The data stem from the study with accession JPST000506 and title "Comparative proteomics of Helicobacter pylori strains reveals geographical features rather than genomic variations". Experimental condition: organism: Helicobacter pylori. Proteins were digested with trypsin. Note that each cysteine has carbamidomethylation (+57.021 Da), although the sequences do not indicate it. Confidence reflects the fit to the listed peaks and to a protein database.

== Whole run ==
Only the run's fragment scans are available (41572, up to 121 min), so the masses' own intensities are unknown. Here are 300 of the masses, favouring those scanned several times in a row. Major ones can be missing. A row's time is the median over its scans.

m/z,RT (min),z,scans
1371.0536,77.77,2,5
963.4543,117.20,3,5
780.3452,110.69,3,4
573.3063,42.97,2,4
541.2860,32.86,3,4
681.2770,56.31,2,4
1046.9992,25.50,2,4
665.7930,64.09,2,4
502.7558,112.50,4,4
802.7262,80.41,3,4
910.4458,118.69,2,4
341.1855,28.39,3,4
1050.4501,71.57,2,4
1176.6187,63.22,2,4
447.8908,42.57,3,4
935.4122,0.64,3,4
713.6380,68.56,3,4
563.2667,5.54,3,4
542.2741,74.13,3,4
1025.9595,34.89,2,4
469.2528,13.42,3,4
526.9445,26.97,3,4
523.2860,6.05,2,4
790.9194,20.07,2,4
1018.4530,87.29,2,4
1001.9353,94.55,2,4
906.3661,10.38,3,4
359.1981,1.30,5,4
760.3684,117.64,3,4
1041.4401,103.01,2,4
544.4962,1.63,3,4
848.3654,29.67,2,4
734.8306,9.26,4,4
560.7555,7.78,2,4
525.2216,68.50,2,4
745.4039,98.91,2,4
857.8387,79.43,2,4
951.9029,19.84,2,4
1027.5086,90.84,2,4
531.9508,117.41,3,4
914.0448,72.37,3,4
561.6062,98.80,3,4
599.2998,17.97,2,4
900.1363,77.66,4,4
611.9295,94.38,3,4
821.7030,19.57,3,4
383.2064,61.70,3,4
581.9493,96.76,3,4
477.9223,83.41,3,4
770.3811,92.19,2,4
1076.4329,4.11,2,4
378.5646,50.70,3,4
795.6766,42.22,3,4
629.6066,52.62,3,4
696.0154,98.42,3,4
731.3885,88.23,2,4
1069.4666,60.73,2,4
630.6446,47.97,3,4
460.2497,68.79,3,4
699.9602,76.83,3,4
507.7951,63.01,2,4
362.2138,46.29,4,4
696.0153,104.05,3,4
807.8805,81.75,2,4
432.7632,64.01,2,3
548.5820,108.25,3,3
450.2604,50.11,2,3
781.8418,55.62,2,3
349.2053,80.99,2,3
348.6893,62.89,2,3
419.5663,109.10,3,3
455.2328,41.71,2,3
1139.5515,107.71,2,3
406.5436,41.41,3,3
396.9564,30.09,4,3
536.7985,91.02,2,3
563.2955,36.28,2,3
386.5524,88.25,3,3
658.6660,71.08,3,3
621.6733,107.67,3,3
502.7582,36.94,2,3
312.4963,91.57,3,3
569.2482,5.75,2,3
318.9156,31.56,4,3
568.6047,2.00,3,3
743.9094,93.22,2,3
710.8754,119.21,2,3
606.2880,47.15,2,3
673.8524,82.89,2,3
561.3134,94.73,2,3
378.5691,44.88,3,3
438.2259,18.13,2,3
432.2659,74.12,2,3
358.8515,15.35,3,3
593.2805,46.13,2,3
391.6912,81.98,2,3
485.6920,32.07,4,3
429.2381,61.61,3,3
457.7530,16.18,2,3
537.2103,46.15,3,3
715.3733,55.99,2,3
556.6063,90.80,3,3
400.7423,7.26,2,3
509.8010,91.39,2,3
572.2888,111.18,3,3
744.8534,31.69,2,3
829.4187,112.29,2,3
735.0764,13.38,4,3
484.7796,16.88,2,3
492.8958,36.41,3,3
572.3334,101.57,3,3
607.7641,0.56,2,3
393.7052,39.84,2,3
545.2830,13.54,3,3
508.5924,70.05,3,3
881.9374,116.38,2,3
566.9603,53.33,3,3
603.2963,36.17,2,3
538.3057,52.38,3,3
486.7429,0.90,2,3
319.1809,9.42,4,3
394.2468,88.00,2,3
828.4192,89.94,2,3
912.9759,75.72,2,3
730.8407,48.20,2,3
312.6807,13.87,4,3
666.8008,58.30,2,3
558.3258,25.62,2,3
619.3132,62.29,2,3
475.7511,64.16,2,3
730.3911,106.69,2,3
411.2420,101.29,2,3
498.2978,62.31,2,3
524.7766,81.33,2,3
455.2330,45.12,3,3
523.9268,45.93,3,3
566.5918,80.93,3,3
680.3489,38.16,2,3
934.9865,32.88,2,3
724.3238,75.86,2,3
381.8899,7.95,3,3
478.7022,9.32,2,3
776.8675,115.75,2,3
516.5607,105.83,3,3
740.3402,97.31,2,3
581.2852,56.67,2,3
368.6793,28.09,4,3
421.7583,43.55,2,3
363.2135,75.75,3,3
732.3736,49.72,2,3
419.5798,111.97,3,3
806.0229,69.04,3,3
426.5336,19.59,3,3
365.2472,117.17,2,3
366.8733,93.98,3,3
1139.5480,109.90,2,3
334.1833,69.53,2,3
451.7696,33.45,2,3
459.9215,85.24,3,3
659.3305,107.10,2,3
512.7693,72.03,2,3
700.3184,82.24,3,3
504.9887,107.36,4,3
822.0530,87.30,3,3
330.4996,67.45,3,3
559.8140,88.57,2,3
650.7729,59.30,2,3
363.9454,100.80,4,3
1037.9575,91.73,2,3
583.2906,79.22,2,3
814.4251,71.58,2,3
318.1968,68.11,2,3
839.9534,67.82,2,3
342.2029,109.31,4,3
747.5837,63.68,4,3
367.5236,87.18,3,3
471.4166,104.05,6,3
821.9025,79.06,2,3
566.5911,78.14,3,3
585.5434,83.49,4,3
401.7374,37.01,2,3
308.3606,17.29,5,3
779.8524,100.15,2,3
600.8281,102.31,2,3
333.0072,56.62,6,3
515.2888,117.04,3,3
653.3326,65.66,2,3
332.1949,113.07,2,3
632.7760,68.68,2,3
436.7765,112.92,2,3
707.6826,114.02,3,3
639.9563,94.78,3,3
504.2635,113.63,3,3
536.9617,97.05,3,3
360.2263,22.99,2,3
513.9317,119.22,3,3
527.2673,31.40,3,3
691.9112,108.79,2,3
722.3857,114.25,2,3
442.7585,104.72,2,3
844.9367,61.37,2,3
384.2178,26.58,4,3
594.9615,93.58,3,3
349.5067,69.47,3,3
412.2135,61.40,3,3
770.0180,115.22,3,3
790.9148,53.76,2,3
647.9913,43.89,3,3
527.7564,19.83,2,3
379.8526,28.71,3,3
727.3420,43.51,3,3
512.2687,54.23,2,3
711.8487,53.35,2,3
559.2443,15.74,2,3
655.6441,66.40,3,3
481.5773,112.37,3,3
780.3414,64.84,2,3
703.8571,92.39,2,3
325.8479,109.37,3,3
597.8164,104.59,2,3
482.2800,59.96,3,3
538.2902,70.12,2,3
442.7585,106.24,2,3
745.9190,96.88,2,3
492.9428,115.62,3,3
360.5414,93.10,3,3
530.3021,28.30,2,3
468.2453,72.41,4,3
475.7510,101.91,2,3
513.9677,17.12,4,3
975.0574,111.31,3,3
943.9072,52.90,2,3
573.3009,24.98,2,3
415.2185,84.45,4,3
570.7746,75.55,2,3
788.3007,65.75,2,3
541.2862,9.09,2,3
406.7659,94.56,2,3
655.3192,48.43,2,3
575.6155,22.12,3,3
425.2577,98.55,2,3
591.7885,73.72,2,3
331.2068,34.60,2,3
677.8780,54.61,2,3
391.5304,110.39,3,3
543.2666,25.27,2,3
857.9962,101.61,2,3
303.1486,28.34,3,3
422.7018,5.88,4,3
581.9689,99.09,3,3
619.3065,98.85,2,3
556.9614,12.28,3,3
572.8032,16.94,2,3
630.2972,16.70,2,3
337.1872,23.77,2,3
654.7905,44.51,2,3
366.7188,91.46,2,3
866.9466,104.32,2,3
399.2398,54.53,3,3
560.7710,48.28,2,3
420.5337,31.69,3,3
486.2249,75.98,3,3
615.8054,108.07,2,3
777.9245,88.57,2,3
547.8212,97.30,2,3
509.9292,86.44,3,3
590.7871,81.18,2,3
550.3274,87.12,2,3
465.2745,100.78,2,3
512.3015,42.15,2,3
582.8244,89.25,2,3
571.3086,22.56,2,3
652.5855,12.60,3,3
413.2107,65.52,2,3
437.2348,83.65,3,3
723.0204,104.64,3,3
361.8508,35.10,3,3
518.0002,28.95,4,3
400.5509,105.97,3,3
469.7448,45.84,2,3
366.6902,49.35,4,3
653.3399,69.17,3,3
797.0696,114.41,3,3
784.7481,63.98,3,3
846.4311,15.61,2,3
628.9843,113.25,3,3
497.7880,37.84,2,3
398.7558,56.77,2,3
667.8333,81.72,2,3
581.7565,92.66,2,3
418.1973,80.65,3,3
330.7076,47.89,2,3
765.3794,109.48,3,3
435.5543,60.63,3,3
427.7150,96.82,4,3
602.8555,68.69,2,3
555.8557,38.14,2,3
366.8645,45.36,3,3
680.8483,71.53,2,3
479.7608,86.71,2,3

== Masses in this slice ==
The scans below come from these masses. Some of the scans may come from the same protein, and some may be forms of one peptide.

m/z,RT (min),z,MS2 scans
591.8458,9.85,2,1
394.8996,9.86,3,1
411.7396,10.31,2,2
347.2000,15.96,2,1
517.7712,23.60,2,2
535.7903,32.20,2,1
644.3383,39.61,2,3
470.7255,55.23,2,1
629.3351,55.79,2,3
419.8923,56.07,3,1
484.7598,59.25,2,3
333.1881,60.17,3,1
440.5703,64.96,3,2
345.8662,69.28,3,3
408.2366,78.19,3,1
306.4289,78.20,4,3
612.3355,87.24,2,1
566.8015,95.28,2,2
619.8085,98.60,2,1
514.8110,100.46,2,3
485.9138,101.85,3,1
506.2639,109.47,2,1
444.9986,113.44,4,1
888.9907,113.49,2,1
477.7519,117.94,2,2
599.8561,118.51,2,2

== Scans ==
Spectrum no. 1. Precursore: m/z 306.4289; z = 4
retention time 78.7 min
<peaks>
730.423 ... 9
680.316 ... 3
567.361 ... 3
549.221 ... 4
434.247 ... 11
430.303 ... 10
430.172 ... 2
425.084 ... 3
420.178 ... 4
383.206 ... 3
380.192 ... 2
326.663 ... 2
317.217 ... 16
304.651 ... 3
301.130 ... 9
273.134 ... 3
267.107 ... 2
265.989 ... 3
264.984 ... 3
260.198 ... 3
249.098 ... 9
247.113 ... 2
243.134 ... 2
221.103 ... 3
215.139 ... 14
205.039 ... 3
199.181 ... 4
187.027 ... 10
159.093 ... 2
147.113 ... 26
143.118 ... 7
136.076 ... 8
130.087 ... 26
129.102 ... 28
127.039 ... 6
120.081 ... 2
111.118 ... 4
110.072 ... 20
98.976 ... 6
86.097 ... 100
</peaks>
Matches: {"LLEHYHIGIK": 0.99}
Protein: a variant or close relative of Bifunctional protein FolD (folD, A0A4Y4UP56)
Labelled peaks: [(86.097, "immonium L/I"), (110.072, "immonium H"), (129.102, "y1-18"), (130.087, "y1-17"), (136.076, "immonium Y"), (147.113, "y1"), (199.181, "a2"), (215.139, "internal LE-28"), (243.134, "internal LE"), (249.098, "internal EH-18"), (260.198, "y2"), (267.107, "internal EH"), (273.134, "internal HY-28"), (301.130, "internal HY"), (317.217, "y3"), (380.192, "internal LEH"), (430.172, "internal EHY"), (430.303, "y4"), (434.247, "y7^2"), (567.361, "y5"), (730.423, "y6")]

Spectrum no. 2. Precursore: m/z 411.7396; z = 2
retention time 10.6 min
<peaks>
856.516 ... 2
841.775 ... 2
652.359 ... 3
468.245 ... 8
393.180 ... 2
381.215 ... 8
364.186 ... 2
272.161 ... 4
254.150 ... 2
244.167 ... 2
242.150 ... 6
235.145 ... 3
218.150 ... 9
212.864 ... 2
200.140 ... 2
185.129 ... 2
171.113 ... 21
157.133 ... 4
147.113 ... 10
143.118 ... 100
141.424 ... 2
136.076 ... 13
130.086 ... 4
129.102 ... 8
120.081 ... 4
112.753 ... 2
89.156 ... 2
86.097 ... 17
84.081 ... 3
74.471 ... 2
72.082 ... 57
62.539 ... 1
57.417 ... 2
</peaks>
Matches: {"AVALSYAK": 0.99}
Protein: Ketol-acid reductoisomerase (NADP(+)) (ilvC, Q9ZMA9)
Labelled peaks: [(72.082, "immonium V"), (84.081, "immonium K-17"), (86.097, "immonium L/I"), (129.102, "y1-18"), (130.086, "y1-17"), (136.076, "immonium Y"), (143.118, "a2"), (147.113, "y1"), (157.133, "internal AL-28"), (171.113, "b2"), (185.129, "internal AL"), (200.140, "y2-18"), (218.150, "y2"), (242.150, "b3"), (254.150, "internal ALS-18"), (272.161, "internal ALS"), (364.186, "y3-17"), (381.215, "y3"), (468.245, "y4"), (652.359, "y6")]

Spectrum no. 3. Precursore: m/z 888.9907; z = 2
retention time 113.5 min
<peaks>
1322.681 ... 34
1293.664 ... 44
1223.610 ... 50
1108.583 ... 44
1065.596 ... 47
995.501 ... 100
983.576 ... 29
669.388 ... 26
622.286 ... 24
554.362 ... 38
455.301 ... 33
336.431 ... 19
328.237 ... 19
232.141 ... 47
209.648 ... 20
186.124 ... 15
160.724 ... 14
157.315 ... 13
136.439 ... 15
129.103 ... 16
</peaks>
Matches: {"KGAVVVDIGINHLNDGR": 0.90}
Protein: Bifunctional protein FolD (folD, A0A4Y4UP56)
Labelled peaks: [(186.124, "b2"), (232.141, "y2"), (455.301, "b5"), (554.362, "b6"), (669.388, "b7"), (995.501, "y9"), (1108.583, "y10"), (1223.610, "y11"), (1322.681, "y12")]

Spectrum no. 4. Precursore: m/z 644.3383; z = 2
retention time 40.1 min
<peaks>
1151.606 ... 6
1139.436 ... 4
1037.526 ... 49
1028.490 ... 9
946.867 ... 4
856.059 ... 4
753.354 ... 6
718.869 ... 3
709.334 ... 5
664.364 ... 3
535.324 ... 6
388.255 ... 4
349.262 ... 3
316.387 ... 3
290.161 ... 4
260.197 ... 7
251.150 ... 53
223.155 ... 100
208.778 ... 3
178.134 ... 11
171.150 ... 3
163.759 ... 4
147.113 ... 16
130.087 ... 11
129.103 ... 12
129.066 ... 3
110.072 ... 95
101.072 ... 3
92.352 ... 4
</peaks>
Matches: {"HISNTAEFGAIK": 0.99}
Protein: Ketol-acid reductoisomerase (NADP(+)) (ilvC, Q9ZMA9)
Labelled peaks: [(101.072, "internal GA-28"), (110.072, "immonium H"), (129.066, "internal GA"), (129.103, "y1-18"), (130.087, "y1-17"), (147.113, "y1"), (223.155, "a2"), (251.150, "b2"), (260.197, "y2"), (388.255, "y4"), (535.324, "y5"), (664.364, "y6"), (753.354, "b7"), (1028.490, "b10"), (1037.526, "y10")]

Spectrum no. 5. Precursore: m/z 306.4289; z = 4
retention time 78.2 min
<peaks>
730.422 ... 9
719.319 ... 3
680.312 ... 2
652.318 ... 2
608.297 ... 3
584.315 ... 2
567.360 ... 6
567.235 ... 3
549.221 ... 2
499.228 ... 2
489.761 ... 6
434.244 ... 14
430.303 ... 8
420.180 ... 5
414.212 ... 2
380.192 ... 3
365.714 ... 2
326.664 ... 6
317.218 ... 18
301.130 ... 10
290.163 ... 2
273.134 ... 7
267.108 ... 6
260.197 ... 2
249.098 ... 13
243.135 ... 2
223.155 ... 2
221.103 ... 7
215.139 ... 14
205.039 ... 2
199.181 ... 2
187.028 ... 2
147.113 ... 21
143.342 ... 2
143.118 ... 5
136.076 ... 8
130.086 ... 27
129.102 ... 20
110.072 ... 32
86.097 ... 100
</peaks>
Same precursor as scan 1. The peaks in common include that scan's y1, y2, y3, y4, y5, y6 and y7^2.
Matches: {"LLEHYHIGIK": 0.99}
Protein: a variant or close relative of Bifunctional protein FolD (folD, A0A4Y4UP56)
Labelled peaks: [(86.097, "immonium L/I"), (110.072, "immonium H"), (129.102, "y1-18"), (130.086, "y1-17"), (136.076, "immonium Y"), (147.113, "y1"), (199.181, "a2"), (215.139, "internal LE-28"), (243.135, "internal LE"), (249.098, "internal EH-18"), (260.197, "y2"), (267.108, "internal EH"), (273.134, "internal HY-28"), (301.130, "internal HY"), (317.218, "y3"), (365.714, "y6^2"), (380.192, "internal LEH"), (414.212, "internal YHI"), (430.303, "y4"), (434.244, "y7^2"), (489.761, "y8-18^2"), (567.360, "y5"), (730.422, "y6")]

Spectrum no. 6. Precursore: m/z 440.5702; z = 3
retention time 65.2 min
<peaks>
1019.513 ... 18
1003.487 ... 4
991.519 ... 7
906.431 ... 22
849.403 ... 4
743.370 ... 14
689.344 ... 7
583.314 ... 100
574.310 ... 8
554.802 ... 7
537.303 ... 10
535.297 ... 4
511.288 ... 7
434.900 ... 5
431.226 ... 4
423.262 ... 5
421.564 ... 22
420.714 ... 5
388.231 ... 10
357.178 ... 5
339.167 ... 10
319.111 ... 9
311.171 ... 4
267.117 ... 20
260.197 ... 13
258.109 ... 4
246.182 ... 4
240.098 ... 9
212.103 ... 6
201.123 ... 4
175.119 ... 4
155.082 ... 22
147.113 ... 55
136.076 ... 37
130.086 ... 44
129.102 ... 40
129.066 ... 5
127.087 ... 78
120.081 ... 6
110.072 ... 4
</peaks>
Matches: {"GPGSALREEYLK": 0.99}
Protein: Ketol-acid reductoisomerase (NADP(+)) (ilvC, Q9ZMA9)
Labelled peaks: [(127.087, "a2"), (129.102, "y1-18"), (130.086, "y1-17"), (136.076, "immonium Y"), (147.113, "y1"), (155.082, "b2"), (212.103, "b3"), (260.197, "y2"), (421.564, "y11^3"), (423.262, "y3"), (434.900, "p-17^3"), (511.288, "y8^2"), (554.802, "y9^2"), (574.310, "y10-18^2"), (583.314, "y10^2")]

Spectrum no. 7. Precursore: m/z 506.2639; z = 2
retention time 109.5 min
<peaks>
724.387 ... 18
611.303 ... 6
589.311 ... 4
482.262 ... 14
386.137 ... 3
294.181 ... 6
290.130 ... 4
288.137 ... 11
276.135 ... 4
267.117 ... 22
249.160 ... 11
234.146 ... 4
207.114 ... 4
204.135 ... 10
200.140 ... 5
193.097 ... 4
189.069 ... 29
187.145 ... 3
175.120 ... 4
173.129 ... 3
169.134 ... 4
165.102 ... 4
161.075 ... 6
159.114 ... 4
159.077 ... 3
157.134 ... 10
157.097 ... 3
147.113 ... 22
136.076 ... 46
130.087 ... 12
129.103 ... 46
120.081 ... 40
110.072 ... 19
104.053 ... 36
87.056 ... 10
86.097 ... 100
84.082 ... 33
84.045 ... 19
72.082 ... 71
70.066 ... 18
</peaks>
Matches: {"MGVLETSFK": 0.99}
Protein: Ketol-acid reductoisomerase (NADP(+)) (ilvC, Q9ZMA9)
Labelled peaks: [(72.082, "immonium V"), (84.045, "immonium E-18"), (84.082, "immonium K-17"), (86.097, "immonium L/I"), (104.053, "immonium M"), (120.081, "immonium F"), (129.103, "y1-18"), (130.087, "y1-17"), (147.113, "y1"), (157.097, "internal GV"), (161.075, "a2"), (189.069, "b2"), (288.137, "b3"), (294.181, "y2"), (482.262, "y4"), (611.303, "y5"), (724.387, "y6")]

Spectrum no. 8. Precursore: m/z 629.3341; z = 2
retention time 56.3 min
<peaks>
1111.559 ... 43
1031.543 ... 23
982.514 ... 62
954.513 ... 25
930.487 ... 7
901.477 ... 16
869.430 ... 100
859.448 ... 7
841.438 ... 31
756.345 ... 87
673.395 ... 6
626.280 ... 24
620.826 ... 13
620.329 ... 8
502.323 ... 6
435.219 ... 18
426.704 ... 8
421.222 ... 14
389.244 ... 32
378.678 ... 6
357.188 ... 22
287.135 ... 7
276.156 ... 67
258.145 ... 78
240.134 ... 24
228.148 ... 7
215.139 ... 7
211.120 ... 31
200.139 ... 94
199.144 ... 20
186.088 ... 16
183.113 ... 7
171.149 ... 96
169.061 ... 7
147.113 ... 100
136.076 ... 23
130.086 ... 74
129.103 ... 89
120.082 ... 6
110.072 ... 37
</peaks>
Matches: {"AREPMGNLLEK": 0.99}
Protein: Ketol-acid reductoisomerase (NADP(+)) (ilvC, Q9ZMA9)
Labelled peaks: [(129.103, "y1-18"), (130.086, "y1-17"), (147.113, "y1"), (211.120, "b2-17"), (228.148, "b2"), (258.145, "y2-18"), (276.156, "y2"), (357.188, "b3"), (378.678, "b7^2"), (389.244, "y3"), (426.704, "b8-17^2"), (435.219, "b8^2"), (502.323, "y4"), (620.329, "p-18^2"), (620.826, "p-17^2"), (673.395, "y6"), (756.345, "b7"), (841.438, "a8"), (869.430, "b8"), (901.477, "y8"), (954.513, "a9"), (982.514, "b9"), (1111.559, "b10")]

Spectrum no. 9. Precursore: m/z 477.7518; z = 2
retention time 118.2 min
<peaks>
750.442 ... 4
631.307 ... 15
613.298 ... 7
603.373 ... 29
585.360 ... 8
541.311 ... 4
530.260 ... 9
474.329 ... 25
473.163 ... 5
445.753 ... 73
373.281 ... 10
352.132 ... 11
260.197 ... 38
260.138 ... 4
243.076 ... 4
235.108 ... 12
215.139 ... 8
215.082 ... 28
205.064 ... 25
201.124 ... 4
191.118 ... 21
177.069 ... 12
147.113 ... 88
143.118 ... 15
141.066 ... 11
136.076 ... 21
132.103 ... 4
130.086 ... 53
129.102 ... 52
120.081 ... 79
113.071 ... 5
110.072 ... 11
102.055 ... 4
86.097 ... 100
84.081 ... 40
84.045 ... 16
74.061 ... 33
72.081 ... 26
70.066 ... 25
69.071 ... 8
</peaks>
Matches: {"M[Oxidation]GFETLIK": 0.55, "M[Oxidation]GFETLLK": 0.40}
Leucine and isoleucine cannot be told apart here.
Protein: Ketol-acid reductoisomerase (NADP(+)) (ilvC, Q9ZMA9)
Labelled peaks for the first candidate: [(74.061, "immonium T"), (84.045, "immonium E-18"), (84.081, "immonium K-17"), (86.097, "immonium L/I"), (102.055, "immonium E"), (120.081, "immonium F"), (129.102, "y1-18"), (130.086, "y1-17"), (141.066, "b2-64"), (147.113, "y1"), (177.069, "a2"), (205.064, "b2"), (215.139, "internal TL"), (260.197, "y2"), (352.132, "b3"), (373.281, "y3"), (445.753, "p-64^2"), (474.329, "y4"), (585.360, "y5-18"), (603.373, "y5"), (631.307, "b6-64"), (750.442, "y6")]

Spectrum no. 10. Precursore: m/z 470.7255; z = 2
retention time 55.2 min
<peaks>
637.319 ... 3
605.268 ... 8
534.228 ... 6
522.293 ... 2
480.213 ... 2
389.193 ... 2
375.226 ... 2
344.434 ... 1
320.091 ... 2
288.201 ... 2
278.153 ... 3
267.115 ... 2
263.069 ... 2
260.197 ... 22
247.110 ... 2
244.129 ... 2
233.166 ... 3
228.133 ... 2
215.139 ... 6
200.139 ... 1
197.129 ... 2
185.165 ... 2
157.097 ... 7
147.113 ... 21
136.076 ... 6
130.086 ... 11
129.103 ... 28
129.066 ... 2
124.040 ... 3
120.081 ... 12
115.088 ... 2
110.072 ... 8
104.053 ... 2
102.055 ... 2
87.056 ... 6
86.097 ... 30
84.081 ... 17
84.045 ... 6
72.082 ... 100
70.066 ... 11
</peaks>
Matches: {"VGM[Oxidation]DFDLK": 0.99}
Protein: Bifunctional protein FolD (folD, A0A4Y4UP56)
Labelled peaks: [(72.082, "immonium V"), (84.081, "immonium K-17"), (86.097, "immonium L/I"), (104.053, "immonium M"), (120.081, "immonium F"), (129.103, "a2"), (130.086, "y1-17"), (147.113, "y1"), (157.097, "b2"), (260.197, "y2"), (263.069, "internal M[Oxidation]D"), (320.091, "internal GM[Oxidation]D"), (375.226, "y3"), (522.293, "y4"), (637.319, "y5")]

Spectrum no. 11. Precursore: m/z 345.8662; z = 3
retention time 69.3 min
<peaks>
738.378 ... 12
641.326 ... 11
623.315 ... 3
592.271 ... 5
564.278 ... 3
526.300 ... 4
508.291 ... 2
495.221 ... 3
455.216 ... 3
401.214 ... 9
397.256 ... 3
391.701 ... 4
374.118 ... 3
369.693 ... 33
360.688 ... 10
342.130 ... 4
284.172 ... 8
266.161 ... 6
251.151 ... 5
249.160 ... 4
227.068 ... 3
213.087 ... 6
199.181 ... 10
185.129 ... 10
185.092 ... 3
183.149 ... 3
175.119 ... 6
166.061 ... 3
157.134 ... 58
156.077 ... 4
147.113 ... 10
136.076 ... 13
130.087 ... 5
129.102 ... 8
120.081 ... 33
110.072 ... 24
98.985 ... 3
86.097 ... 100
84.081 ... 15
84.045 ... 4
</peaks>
Matches: {"ALLPDELHK": 0.99}
Protein: Ketol-acid reductoisomerase (NADP(+)) (ilvC, Q9ZMA9)
Labelled peaks: [(84.045, "immonium E-18"), (84.081, "immonium K-17"), (86.097, "immonium L/I"), (110.072, "immonium H"), (129.102, "y1-18"), (130.087, "y1-17"), (147.113, "y1"), (157.134, "a2"), (185.092, "internal PD-28"), (185.129, "b2"), (213.087, "internal PD"), (251.151, "internal LH"), (266.161, "y2-18"), (284.172, "y2"), (342.130, "internal PDE"), (360.688, "y6-18^2"), (369.693, "y6^2"), (397.256, "y3"), (455.216, "internal LPDE"), (495.221, "internal DELH"), (508.291, "y4-18"), (526.300, "y4"), (592.271, "internal PDELH"), (623.315, "y5-18"), (641.326, "y5"), (738.378, "y6")]

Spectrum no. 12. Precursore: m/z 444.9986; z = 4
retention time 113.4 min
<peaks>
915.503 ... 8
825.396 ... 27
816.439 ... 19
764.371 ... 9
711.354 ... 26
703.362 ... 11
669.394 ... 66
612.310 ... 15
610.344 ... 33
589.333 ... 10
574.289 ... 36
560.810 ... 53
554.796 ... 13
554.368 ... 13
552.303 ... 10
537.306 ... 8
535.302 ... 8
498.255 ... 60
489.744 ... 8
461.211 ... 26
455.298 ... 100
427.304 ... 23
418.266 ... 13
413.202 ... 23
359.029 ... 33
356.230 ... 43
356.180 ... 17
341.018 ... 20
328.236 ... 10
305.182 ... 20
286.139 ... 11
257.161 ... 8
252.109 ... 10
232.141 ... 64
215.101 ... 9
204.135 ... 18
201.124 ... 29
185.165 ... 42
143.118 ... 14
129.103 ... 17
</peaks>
Same neutral mass as scan 3, at another charge and at about the same time. Recurring here: scan 3's b5, b6, b7 and y2.
Matches: {"KGAVVVDIGINHLNDGR": 0.99}
Protein: Bifunctional protein FolD (folD, A0A4Y4UP56)
Labelled peaks: [(215.101, "internal VD"), (232.141, "y2"), (252.109, "internal NH"), (257.161, "b3"), (286.139, "internal DIG"), (328.236, "a4"), (356.180, "y6^2"), (356.230, "b4"), (413.202, "y7^2"), (427.304, "a5"), (455.298, "b5"), (461.211, "y4"), (489.744, "y9-17^2"), (498.255, "y9^2"), (554.368, "b6"), (554.796, "y10^2"), (574.289, "y5"), (612.310, "y11^2"), (669.394, "b7"), (711.354, "y6"), (825.396, "y7")]
Probable second peptide in the scan: LVNRFEGVLTGK/3 at m/z 444.93, with y2 204.135, y3 305.182, y4 418.266, b7 816.439, b8 915.503

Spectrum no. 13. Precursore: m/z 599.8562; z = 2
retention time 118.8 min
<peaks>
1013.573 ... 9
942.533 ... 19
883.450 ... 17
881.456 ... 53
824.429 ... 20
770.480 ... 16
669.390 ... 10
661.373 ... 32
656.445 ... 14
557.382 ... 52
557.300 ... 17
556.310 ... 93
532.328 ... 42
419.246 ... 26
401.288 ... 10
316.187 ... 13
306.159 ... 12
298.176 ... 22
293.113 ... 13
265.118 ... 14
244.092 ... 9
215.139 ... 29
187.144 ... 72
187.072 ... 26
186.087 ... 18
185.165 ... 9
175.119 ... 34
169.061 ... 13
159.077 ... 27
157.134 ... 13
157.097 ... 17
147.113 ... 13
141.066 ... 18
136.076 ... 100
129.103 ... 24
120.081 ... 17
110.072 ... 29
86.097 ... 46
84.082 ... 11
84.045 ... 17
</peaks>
Matches: {"TLTLTIPPNTK": 0.99}
Protein: DnaJ domain-containing protein (HG562_02360, A0AAE7P6F6)
Labelled peaks: [(84.082, "immonium K-17"), (86.097, "immonium L/I"), (129.103, "y1-18"), (147.113, "y1"), (187.144, "a2"), (215.139, "b2"), (298.176, "b3-18"), (316.187, "b3"), (556.310, "y5"), (669.390, "y6")]
Probable second peptide in the scan: GEAGDNVGVLLR/2 at m/z 600.32, with y1 175.119, b2 187.072, y3 401.288, y6 656.445, y9 942.533, y10 1013.573

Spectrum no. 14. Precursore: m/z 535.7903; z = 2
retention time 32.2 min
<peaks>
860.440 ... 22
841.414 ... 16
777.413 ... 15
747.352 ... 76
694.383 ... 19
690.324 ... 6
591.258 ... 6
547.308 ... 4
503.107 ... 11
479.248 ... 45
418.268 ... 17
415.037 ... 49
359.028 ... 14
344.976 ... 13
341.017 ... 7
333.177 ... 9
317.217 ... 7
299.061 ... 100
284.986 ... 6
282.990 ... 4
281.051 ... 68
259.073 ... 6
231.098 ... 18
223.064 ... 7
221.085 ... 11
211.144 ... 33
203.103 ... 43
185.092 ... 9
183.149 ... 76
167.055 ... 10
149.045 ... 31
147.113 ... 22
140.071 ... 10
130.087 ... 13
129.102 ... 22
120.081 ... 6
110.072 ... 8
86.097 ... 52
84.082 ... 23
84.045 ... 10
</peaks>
Matches: {"IPIGVEEGEK": 0.99}
Protein: DnaJ domain-containing protein (HG562_02360, A0AAE7P6F6)
Labelled peaks: [(84.045, "immonium E-18"), (84.082, "immonium K-17"), (86.097, "immonium L/I"), (129.102, "y1-18"), (130.087, "y1-17"), (147.113, "y1"), (183.149, "a2"), (211.144, "b2"), (333.177, "y3"), (479.248, "y9^2"), (591.258, "y5"), (690.324, "y6"), (747.352, "y7"), (777.413, "b8-18"), (860.440, "y8")]
Probable second peptide in the scan: TEM[Oxidation]FETGIK/2 at m/z 536.26, with b2 231.098, y3 317.217, y4 418.268, y5 547.308, y7 841.414

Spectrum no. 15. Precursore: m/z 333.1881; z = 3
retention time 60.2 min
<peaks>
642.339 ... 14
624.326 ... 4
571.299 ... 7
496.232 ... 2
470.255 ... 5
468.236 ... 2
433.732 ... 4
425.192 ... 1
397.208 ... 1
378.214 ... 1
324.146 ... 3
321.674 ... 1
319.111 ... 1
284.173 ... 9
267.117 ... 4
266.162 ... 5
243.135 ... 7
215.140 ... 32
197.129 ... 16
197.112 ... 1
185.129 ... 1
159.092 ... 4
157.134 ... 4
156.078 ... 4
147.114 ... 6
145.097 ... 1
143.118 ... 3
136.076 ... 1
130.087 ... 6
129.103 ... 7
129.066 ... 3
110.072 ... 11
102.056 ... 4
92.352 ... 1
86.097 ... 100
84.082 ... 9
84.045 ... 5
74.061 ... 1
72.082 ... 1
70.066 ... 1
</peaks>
Matches: {"IEIATWHK": 0.99}
Protein: DnaJ domain-containing protein (HG562_02360, A0AAE7P6F6)
Labelled peaks: [(74.061, "y1^2"), (84.045, "immonium E-18"), (84.082, "immonium K-17"), (86.097, "immonium L/I"), (102.056, "immonium E"), (110.072, "immonium H"), (129.103, "y1-18"), (130.087, "y1-17"), (147.114, "y1"), (157.134, "internal IA-28"), (159.092, "immonium W"), (185.129, "internal IA"), (215.140, "a2"), (243.135, "b2"), (266.162, "y2-18"), (284.173, "y2"), (321.674, "y5^2"), (324.146, "internal WH"), (378.214, "y6^2"), (433.732, "y7-18^2"), (470.255, "y3"), (496.232, "internal ATWH"), (571.299, "y4"), (624.326, "y5-18"), (642.339, "y5")]

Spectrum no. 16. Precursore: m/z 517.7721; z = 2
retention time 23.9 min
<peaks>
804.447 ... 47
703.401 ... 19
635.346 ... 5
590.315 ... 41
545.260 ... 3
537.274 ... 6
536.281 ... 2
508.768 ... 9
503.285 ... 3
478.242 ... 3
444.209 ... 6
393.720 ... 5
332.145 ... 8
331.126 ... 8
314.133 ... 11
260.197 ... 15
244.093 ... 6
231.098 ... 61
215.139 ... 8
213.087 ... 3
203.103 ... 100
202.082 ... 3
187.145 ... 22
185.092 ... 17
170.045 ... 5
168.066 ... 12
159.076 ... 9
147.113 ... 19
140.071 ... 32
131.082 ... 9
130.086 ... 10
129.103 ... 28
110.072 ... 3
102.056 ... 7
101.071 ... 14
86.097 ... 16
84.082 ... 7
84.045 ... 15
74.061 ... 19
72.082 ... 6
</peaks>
Matches: {"TETLSNELK": 0.99}
Protein: a variant or close relative of DnaJ domain-containing protein (HG562_02360, A0AAE7P6F6)
Labelled peaks: [(74.061, "a1"), (84.045, "immonium E-18"), (84.082, "immonium K-17"), (86.097, "immonium L/I"), (102.056, "immonium E"), (129.103, "y1-18"), (130.086, "y1-17"), (147.113, "y1"), (187.145, "internal TL-28"), (202.082, "internal SN"), (203.103, "a2"), (213.087, "b2-18"), (215.139, "internal TL"), (231.098, "b2"), (244.093, "internal NE"), (260.197, "y2"), (314.133, "b3-18"), (331.126, "internal SNE"), (332.145, "b3"), (393.720, "y7-18^2"), (444.209, "internal LSNE"), (503.285, "y4"), (508.768, "p-18^2"), (590.315, "y5"), (703.401, "y6"), (804.447, "y7")]

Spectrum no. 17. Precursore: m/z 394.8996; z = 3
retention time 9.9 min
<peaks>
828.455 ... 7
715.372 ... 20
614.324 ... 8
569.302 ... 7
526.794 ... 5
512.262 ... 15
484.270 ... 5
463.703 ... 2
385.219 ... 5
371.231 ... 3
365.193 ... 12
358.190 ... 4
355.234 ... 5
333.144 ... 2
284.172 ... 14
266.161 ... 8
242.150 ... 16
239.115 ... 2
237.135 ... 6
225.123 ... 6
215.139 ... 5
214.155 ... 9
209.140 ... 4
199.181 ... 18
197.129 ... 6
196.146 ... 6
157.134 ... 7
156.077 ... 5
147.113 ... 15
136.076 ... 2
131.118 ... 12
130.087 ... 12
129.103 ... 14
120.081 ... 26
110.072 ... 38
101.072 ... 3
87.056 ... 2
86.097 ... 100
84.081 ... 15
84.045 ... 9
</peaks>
Matches: {"IQIITTQTHK": 0.99}
Protein: a variant or close relative of Bifunctional protein FolD (folD, A0A4Y4UP56)
Labelled peaks: [(84.045, "immonium Q-17"), (84.081, "immonium K-17"), (86.097, "immonium L/I"), (101.072, "immonium Q"), (110.072, "immonium H"), (129.103, "y1-18"), (130.087, "y1-17"), (147.113, "y1"), (197.129, "internal IT-18"), (214.155, "a2"), (215.139, "internal IT"), (225.123, "b2-17"), (239.115, "internal TH"), (242.150, "b2"), (266.161, "y2-18"), (284.172, "y2"), (355.234, "b3"), (358.190, "y6^2"), (385.219, "y3"), (526.794, "y9-17^2"), (614.324, "y5"), (715.372, "y6"), (828.455, "y7")]

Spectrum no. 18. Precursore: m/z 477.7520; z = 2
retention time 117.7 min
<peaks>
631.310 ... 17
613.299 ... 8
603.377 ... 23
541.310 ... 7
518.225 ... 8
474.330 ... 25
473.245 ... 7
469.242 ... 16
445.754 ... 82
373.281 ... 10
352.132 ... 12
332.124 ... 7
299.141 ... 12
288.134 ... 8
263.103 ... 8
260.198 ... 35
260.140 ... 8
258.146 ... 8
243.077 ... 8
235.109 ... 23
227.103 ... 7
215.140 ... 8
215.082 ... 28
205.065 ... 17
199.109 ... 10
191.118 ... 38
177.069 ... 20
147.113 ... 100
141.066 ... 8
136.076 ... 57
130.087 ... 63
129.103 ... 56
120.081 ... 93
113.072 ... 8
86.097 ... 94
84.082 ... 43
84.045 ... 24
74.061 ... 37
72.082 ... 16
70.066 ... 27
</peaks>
Matches: {"M[Oxidation]GFETLIK": 0.55, "M[Oxidation]GFETLLK": 0.40}
Leucine and isoleucine cannot be told apart here.
Protein: Ketol-acid reductoisomerase (NADP(+)) (ilvC, Q9ZMA9)
Labelled peaks for the first candidate: [(74.061, "immonium T"), (84.045, "immonium E-18"), (84.082, "immonium K-17"), (86.097, "immonium L/I"), (120.081, "immonium F"), (129.103, "y1-18"), (130.087, "y1-17"), (141.066, "b2-64"), (147.113, "y1"), (177.069, "a2"), (205.065, "b2"), (215.140, "internal TL"), (260.198, "y2"), (288.134, "b3-64"), (352.132, "b3"), (373.281, "y3"), (445.754, "p-64^2"), (469.242, "p-17^2"), (474.330, "y4"), (518.225, "b5-64"), (603.377, "y5"), (631.310, "b6-64")]

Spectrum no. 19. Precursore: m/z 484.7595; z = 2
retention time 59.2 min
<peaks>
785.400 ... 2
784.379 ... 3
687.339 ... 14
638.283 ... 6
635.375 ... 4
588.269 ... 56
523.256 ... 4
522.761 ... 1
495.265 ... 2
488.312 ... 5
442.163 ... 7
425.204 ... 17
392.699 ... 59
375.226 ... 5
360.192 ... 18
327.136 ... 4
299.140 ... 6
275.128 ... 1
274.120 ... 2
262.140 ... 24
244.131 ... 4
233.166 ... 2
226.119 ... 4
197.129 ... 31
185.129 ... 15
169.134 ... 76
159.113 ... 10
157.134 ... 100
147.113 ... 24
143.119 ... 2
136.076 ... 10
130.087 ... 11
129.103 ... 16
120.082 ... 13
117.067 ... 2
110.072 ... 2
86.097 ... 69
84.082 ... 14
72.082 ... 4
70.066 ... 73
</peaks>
Matches: {"ALPVYYDK": 0.99}
Protein: Ketol-acid reductoisomerase (NADP(+)) (ilvC, Q9ZMA9)
Labelled peaks: [(70.066, "immonium P"), (72.082, "immonium V"), (84.082, "immonium K-17"), (86.097, "immonium L/I"), (129.103, "y1-18"), (130.087, "y1-17"), (136.076, "immonium Y"), (147.113, "y1"), (157.134, "a2"), (169.134, "internal PV-28"), (185.129, "b2"), (197.129, "internal PV"), (244.131, "y2-18"), (262.140, "y2"), (299.140, "internal YY-28"), (327.136, "internal YY"), (360.192, "internal PVY"), (392.699, "y6^2"), (425.204, "y3"), (442.163, "internal YYD"), (523.256, "internal PVYY"), (588.269, "y4"), (638.283, "internal PVYYD"), (687.339, "y5")]

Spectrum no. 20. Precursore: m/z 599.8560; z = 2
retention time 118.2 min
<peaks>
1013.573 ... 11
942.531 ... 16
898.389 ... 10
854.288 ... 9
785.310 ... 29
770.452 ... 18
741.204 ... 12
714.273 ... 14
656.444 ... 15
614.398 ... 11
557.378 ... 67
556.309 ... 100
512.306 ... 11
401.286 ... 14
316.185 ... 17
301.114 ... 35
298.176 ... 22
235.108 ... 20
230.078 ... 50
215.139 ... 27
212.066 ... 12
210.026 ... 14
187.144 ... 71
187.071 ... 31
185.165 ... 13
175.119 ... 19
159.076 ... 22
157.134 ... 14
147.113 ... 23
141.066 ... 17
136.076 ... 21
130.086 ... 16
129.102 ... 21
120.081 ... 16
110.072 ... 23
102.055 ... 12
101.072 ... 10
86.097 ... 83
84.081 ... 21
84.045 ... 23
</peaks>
The same precursor as scan 13. Recurring here: scan 13's b2, b3, y1 and y5.
Matches: {"TLTLTIPPNTK": 0.99}
Protein: DnaJ domain-containing protein (HG562_02360, A0AAE7P6F6)
Labelled peaks: [(84.081, "immonium K-17"), (86.097, "immonium L/I"), (129.102, "y1-18"), (130.086, "y1-17"), (147.113, "y1"), (187.144, "a2"), (215.139, "b2"), (298.176, "b3-18"), (316.185, "b3"), (512.306, "b5-18"), (556.309, "y5")]
Probable second peptide in the scan: GEAGDNVGVLLR/2 at m/z 600.32, with y1 175.119, b2 187.071, y3 401.286, y5 557.378, y6 656.444, y9 942.531, y10 1013.573

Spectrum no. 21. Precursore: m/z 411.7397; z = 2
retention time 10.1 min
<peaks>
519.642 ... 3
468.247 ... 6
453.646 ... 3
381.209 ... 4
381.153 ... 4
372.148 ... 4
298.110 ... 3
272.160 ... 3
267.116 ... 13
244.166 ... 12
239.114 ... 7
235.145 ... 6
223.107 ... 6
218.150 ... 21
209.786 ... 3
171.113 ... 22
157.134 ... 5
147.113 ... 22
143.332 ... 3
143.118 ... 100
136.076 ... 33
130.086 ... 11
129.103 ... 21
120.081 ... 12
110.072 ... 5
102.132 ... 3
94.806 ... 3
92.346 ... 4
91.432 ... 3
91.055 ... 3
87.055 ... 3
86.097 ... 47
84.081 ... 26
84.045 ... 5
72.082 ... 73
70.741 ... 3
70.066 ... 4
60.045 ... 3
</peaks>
Same precursor as scan 2. Recurring here: that scan's b2, y1, y2, y3 and y4.
Matches: {"AVALSYAK": 0.95}
Protein: Ketol-acid reductoisomerase (NADP(+)) (ilvC, Q9ZMA9)
Labelled peaks: [(60.045, "immonium S"), (72.082, "immonium V"), (84.081, "immonium K-17"), (86.097, "immonium L/I"), (129.103, "y1-18"), (130.086, "y1-17"), (136.076, "immonium Y"), (143.118, "a2"), (147.113, "y1"), (171.113, "b2"), (218.150, "y2"), (272.160, "internal ALS"), (381.209, "y3"), (468.247, "y4")]

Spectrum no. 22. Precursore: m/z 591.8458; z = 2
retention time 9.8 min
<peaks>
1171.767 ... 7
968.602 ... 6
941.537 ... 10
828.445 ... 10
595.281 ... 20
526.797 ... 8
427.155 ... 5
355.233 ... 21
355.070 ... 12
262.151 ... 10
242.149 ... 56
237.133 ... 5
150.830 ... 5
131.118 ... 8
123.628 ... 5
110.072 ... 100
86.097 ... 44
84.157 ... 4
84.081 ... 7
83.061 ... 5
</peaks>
Same neutral mass as scan 17, at another charge and at about the same time. Recurring here: that scan's b2, b3 and y7.
Matches: {"IQIITTQTHK": 0.60, "none of these": 0.40}
Protein: a variant or close relative of Bifunctional protein FolD (folD, A0A4Y4UP56), if the peptide is right
Labelled peaks: [(84.081, "immonium K-17"), (86.097, "immonium L/I"), (110.072, "immonium H"), (242.149, "b2"), (355.233, "b3"), (526.797, "y9-17^2"), (828.445, "y7"), (941.537, "y8")]

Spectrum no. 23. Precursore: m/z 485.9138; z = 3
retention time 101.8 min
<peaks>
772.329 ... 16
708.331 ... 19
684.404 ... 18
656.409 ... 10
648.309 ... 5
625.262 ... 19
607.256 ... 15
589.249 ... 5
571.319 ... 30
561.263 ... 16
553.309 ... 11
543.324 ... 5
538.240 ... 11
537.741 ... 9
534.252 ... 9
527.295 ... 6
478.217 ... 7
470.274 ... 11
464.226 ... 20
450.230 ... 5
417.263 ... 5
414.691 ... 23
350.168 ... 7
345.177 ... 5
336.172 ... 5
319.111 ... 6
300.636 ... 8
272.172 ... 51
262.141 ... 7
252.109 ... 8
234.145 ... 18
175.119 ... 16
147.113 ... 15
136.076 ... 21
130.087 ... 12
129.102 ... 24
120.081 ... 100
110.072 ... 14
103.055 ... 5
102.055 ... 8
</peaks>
Matches: {"RAIETIFSM[Oxidation]TDR": 0.60, "RALETIFSM[Oxidation]TDR": 0.30}
Leucine and isoleucine cannot be told apart here.
Protein: NAD(P)-dependent oxidoreductase (B0X56_06745, A0ABD6QW26)
Labelled peaks for the first candidate: [(102.055, "immonium E"), (120.081, "immonium F"), (175.119, "y1"), (470.274, "b4"), (543.324, "a5"), (553.309, "b5-18"), (561.263, "y5-64"), (571.319, "b5"), (607.256, "y5-18"), (625.262, "y5"), (656.409, "a6"), (684.404, "b6"), (708.331, "y6-64"), (772.329, "y6")]

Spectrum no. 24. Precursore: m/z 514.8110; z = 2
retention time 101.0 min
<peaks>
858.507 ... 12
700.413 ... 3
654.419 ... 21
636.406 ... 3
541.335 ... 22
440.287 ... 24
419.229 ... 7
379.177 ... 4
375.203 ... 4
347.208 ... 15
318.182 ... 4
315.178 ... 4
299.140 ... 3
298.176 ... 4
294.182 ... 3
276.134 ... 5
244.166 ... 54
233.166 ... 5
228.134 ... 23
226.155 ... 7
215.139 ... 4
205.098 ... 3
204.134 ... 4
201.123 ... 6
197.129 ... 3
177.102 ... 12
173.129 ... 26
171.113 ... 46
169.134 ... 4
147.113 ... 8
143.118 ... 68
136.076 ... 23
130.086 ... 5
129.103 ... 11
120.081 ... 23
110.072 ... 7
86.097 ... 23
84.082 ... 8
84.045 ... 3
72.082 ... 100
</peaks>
Matches: {"VAGFITPVPK": 0.99}
Protein: Bifunctional protein FolD (folD, A0A4Y4UP56)
Labelled peaks: [(72.082, "immonium V"), (84.082, "immonium K-17"), (86.097, "immonium L/I"), (120.081, "immonium F"), (129.103, "y1-18"), (130.086, "y1-17"), (143.118, "a2"), (147.113, "y1"), (169.134, "internal PV-28"), (171.113, "b2"), (177.102, "internal GF-28"), (197.129, "internal PV"), (205.098, "internal GF"), (215.139, "internal IT"), (226.155, "y2-18"), (228.134, "b3"), (244.166, "y2"), (276.134, "internal AGF"), (294.182, "internal PVP"), (298.176, "internal TPV"), (318.182, "internal GFI"), (347.208, "a4"), (375.203, "b4"), (419.229, "internal GFIT"), (440.287, "y4"), (541.335, "y5"), (636.406, "y6-18"), (654.419, "y6"), (858.507, "y8")]

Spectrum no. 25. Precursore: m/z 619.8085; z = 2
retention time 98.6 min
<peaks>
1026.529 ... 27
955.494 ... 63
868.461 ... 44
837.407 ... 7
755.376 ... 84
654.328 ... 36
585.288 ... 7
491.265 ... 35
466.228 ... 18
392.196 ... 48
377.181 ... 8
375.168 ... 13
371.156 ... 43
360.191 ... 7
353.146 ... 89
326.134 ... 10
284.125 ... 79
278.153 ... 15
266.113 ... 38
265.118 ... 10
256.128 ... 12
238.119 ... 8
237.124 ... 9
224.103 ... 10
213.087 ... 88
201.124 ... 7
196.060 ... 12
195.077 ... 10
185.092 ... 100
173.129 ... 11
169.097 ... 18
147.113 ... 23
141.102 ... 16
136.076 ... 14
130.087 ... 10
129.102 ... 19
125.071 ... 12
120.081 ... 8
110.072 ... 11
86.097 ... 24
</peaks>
Matches: {"DPASITYVNMK": 0.99}
Protein: Bifunctional protein FolD (folD, A0A4Y4UP56)
Labelled peaks: [(86.097, "immonium L/I"), (129.102, "y1-18"), (130.087, "y1-17"), (136.076, "immonium Y"), (141.102, "internal PA-28"), (147.113, "y1"), (169.097, "internal PA"), (173.129, "internal SI-28"), (185.092, "a2"), (195.077, "b2-18"), (201.124, "internal SI"), (213.087, "b2"), (237.124, "internal TY-28"), (256.128, "a3"), (265.118, "internal TY"), (266.113, "b3-18"), (278.153, "y2"), (284.125, "b3"), (353.146, "b4-18"), (371.156, "b4"), (375.168, "y3-17"), (377.181, "internal YVN"), (392.196, "y3"), (466.228, "b5-18"), (491.265, "y4"), (585.288, "b6"), (654.328, "y5"), (755.376, "y6"), (868.461, "y7"), (955.494, "y8"), (1026.529, "y9")]

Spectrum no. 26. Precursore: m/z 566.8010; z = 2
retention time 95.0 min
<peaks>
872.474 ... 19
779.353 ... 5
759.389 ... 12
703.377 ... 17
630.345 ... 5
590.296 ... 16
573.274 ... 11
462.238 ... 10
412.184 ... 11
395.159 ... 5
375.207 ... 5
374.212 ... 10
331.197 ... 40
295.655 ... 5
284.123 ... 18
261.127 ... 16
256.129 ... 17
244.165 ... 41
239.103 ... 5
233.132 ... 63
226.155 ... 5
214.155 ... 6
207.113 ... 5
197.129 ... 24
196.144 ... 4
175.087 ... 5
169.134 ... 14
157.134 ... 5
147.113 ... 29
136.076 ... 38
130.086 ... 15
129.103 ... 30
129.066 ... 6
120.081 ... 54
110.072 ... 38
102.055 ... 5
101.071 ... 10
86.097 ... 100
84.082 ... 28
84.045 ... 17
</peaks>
Matches: {"M[Oxidation]ILEAIDPSK": 0.98}
Protein: Bifunctional protein FolD (folD, A0A4Y4UP56)
Labelled peaks: [(84.045, "immonium E-18"), (84.082, "immonium K-17"), (86.097, "immonium L/I"), (102.055, "immonium E"), (129.103, "y1-18"), (130.086, "y1-17"), (147.113, "y1"), (197.129, "b2-64"), (233.132, "a2"), (261.127, "b2"), (331.197, "y3"), (374.212, "b3"), (630.345, "y6"), (759.389, "y7"), (872.474, "y8")]

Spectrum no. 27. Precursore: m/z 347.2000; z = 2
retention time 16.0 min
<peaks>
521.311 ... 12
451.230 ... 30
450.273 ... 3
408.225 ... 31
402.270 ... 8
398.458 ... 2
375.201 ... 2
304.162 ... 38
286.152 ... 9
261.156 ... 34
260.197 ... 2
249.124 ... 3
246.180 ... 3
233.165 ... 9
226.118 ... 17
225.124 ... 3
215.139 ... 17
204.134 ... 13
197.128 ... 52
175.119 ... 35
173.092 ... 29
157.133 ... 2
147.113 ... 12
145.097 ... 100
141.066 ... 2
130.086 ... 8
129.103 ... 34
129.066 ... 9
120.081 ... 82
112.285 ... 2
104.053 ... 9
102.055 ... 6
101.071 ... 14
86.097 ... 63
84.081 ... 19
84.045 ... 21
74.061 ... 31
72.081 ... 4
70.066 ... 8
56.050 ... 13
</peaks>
Matches: {"TALFGGK": 0.99}
Protein: DnaJ domain-containing protein (HG562_02360, A0AAE7P6F6)
Labelled peaks: [(74.061, "a1"), (84.081, "immonium K-17"), (86.097, "immonium L/I"), (120.081, "immonium F"), (129.103, "y1-18"), (130.086, "y1-17"), (145.097, "a2"), (147.113, "y1"), (173.092, "b2"), (204.134, "y2"), (261.156, "y3"), (375.201, "internal LFGG"), (408.225, "y4"), (521.311, "y5")]

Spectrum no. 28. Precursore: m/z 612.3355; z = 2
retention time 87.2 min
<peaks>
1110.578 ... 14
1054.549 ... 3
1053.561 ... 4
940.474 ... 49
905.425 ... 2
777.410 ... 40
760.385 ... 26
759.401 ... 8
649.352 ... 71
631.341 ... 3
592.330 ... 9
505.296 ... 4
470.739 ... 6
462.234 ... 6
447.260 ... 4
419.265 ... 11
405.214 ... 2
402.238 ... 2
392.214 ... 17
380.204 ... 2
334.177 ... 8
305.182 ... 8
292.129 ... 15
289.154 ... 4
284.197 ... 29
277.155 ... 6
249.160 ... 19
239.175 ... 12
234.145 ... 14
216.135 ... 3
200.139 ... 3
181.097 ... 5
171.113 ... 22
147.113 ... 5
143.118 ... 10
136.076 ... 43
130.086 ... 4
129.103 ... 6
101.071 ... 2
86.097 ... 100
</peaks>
Matches: {"IGLYQGSLSASK": 0.99}
Protein: a variant or close relative of Ketol-acid reductoisomerase (NADP(+)) (ilvC, Q9ZMA9)
Labelled peaks: [(86.097, "immonium L/I"), (101.071, "immonium Q"), (129.103, "y1-18"), (130.086, "y1-17"), (136.076, "immonium Y"), (143.118, "a2"), (147.113, "y1"), (171.113, "b2"), (216.135, "y2-18"), (234.145, "y2"), (249.160, "internal LY-28"), (277.155, "internal LY"), (284.197, "b3"), (292.129, "internal YQ"), (305.182, "y3"), (334.177, "internal GLY"), (380.204, "y8-18^2"), (392.214, "y4"), (405.214, "internal LYQ"), (419.265, "a4"), (447.260, "b4"), (462.234, "internal GLYQ"), (470.739, "y9^2"), (505.296, "y5"), (592.330, "y6"), (631.341, "y7-18"), (649.352, "y7"), (759.401, "y8-18"), (760.385, "y8-17"), (777.410, "y8"), (940.474, "y9"), (1053.561, "y10"), (1110.578, "y11")]

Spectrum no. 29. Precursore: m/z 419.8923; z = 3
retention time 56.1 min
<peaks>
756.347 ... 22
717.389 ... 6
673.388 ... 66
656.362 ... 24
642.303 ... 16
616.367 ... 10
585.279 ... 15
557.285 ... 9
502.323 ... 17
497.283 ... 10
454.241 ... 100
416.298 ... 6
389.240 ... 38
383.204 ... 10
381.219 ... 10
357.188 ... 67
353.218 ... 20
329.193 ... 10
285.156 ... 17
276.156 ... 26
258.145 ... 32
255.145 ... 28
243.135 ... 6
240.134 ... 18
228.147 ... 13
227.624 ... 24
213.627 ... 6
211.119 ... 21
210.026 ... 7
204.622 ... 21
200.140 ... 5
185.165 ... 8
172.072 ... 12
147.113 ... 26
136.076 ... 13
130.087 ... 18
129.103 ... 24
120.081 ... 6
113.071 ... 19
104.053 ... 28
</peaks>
The same neutral mass as scan 8, in a different charge state and at about the same time. Shared peaks include that scan's b2, b3, b7, y1, y2, y3, y4 and y6.
Matches: {"AREPMGNLLEK": 0.99}
Protein: Ketol-acid reductoisomerase (NADP(+)) (ilvC, Q9ZMA9)
Labelled peaks: [(104.053, "immonium M"), (129.103, "y1-18"), (130.087, "y1-17"), (147.113, "y1"), (172.072, "internal GN"), (211.119, "b2-17"), (227.624, "b4^2"), (228.147, "b2"), (243.135, "internal LE"), (258.145, "y2-18"), (276.156, "y2"), (285.156, "internal GNL"), (329.193, "a3"), (357.188, "b3"), (383.204, "internal REP"), (389.240, "y3"), (454.241, "b4"), (502.323, "y4"), (557.285, "a5"), (585.279, "b5"), (616.367, "y5"), (642.303, "b6"), (656.362, "y6-17"), (673.388, "y6"), (756.347, "b7")]

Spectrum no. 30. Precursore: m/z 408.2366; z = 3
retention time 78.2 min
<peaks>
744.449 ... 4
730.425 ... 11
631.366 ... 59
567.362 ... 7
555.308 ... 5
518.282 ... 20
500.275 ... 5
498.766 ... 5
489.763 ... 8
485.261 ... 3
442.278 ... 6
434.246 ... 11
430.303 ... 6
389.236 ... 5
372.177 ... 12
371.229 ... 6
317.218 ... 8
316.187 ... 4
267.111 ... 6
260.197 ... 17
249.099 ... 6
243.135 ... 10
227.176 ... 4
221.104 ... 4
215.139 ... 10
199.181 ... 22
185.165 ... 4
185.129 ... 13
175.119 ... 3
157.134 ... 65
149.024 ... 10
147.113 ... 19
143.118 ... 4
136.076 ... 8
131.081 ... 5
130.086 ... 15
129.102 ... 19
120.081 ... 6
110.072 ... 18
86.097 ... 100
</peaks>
The same neutral mass as scan 1, in a different charge state. The peaks in common include scan 1's y1, y2, y3, y4, y5, y6 and y7^2.
Matches: {"LLEHYHIGIK": 0.99}
Protein: a variant or close relative of Bifunctional protein FolD (folD, A0A4Y4UP56)
Labelled peaks: [(86.097, "immonium L/I"), (110.072, "immonium H"), (129.102, "y1-18"), (130.086, "y1-17"), (136.076, "immonium Y"), (147.113, "y1"), (199.181, "a2"), (215.139, "internal LE-28"), (227.176, "b2"), (243.135, "internal LE"), (249.099, "internal EH-18"), (260.197, "y2"), (267.111, "internal EH"), (317.218, "y3"), (430.303, "y4"), (434.246, "y7^2"), (489.763, "y8-18^2"), (498.766, "y8^2"), (555.308, "y9^2"), (567.362, "y5"), (730.425, "y6")]

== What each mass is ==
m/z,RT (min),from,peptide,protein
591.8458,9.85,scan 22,IQIITTQTHK (uncertain),"a variant or close relative of folD, if the peptide is right"
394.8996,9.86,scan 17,IQIITTQTHK,a variant or close relative of folD
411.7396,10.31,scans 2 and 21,AVALSYAK,ilvC
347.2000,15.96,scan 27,TALFGGK,DnaJ domain-containing protein (A0AAE7P6F6)
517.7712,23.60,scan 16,TETLSNELK,a variant or close relative of DnaJ domain-containing protein (A0AAE7P6F6)
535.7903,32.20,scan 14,IPIGVEEGEK,DnaJ domain-containing protein (A0AAE7P6F6)
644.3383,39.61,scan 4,HISNTAEFGAIK,ilvC
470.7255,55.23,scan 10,VGM[Oxidation]DFDLK,folD
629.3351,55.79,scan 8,AREPMGNLLEK,ilvC
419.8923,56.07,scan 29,AREPMGNLLEK,ilvC
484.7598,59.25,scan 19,ALPVYYDK,ilvC
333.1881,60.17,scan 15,IEIATWHK,DnaJ domain-containing protein (A0AAE7P6F6)
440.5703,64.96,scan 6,GPGSALREEYLK,ilvC
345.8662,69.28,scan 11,ALLPDELHK,ilvC
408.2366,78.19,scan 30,LLEHYHIGIK,a variant or close relative of folD
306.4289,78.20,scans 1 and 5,LLEHYHIGIK,a variant or close relative of folD
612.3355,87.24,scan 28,IGLYQGSLSASK,a variant or close relative of ilvC
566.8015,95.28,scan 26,M[Oxidation]ILEAIDPSK,folD
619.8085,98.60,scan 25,DPASITYVNMK,folD
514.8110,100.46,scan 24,VAGFITPVPK,folD
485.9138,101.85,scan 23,RAIETIFSM[Oxidation]TDR (I or L uncertain),NAD(P)-dependent oxidoreductase (A0ABD6QW26)
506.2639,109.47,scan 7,MGVLETSFK,ilvC
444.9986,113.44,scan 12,KGAVVVDIGINHLNDGR,folD
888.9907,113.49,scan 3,KGAVVVDIGINHLNDGR,folD
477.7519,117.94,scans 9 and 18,M[Oxidation]GFETLIK (I or L uncertain),ilvC
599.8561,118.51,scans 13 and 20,TLTLTIPPNTK,DnaJ domain-containing protein (A0AAE7P6F6)

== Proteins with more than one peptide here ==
- Scans 1, 3, 5, 10, 12, 17, 24, 25, 26 and 30: 7 peptides of Bifunctional protein FolD (folD, A0A4Y4UP56) or of its close relatives. Scan 22 may belong here too.
- Scans 2, 4, 6, 7, 8, 9, 11, 18, 19, 21, 28 and 29: 9 peptides of Ketol-acid reductoisomerase (NADP(+)) (ilvC, Q9ZMA9) or of its close relatives.
- Scans 13, 14, 15, 16, 20 and 27: 5 peptides of DnaJ domain-containing protein (HG562_02360, A0AAE7P6F6) or of its close relatives.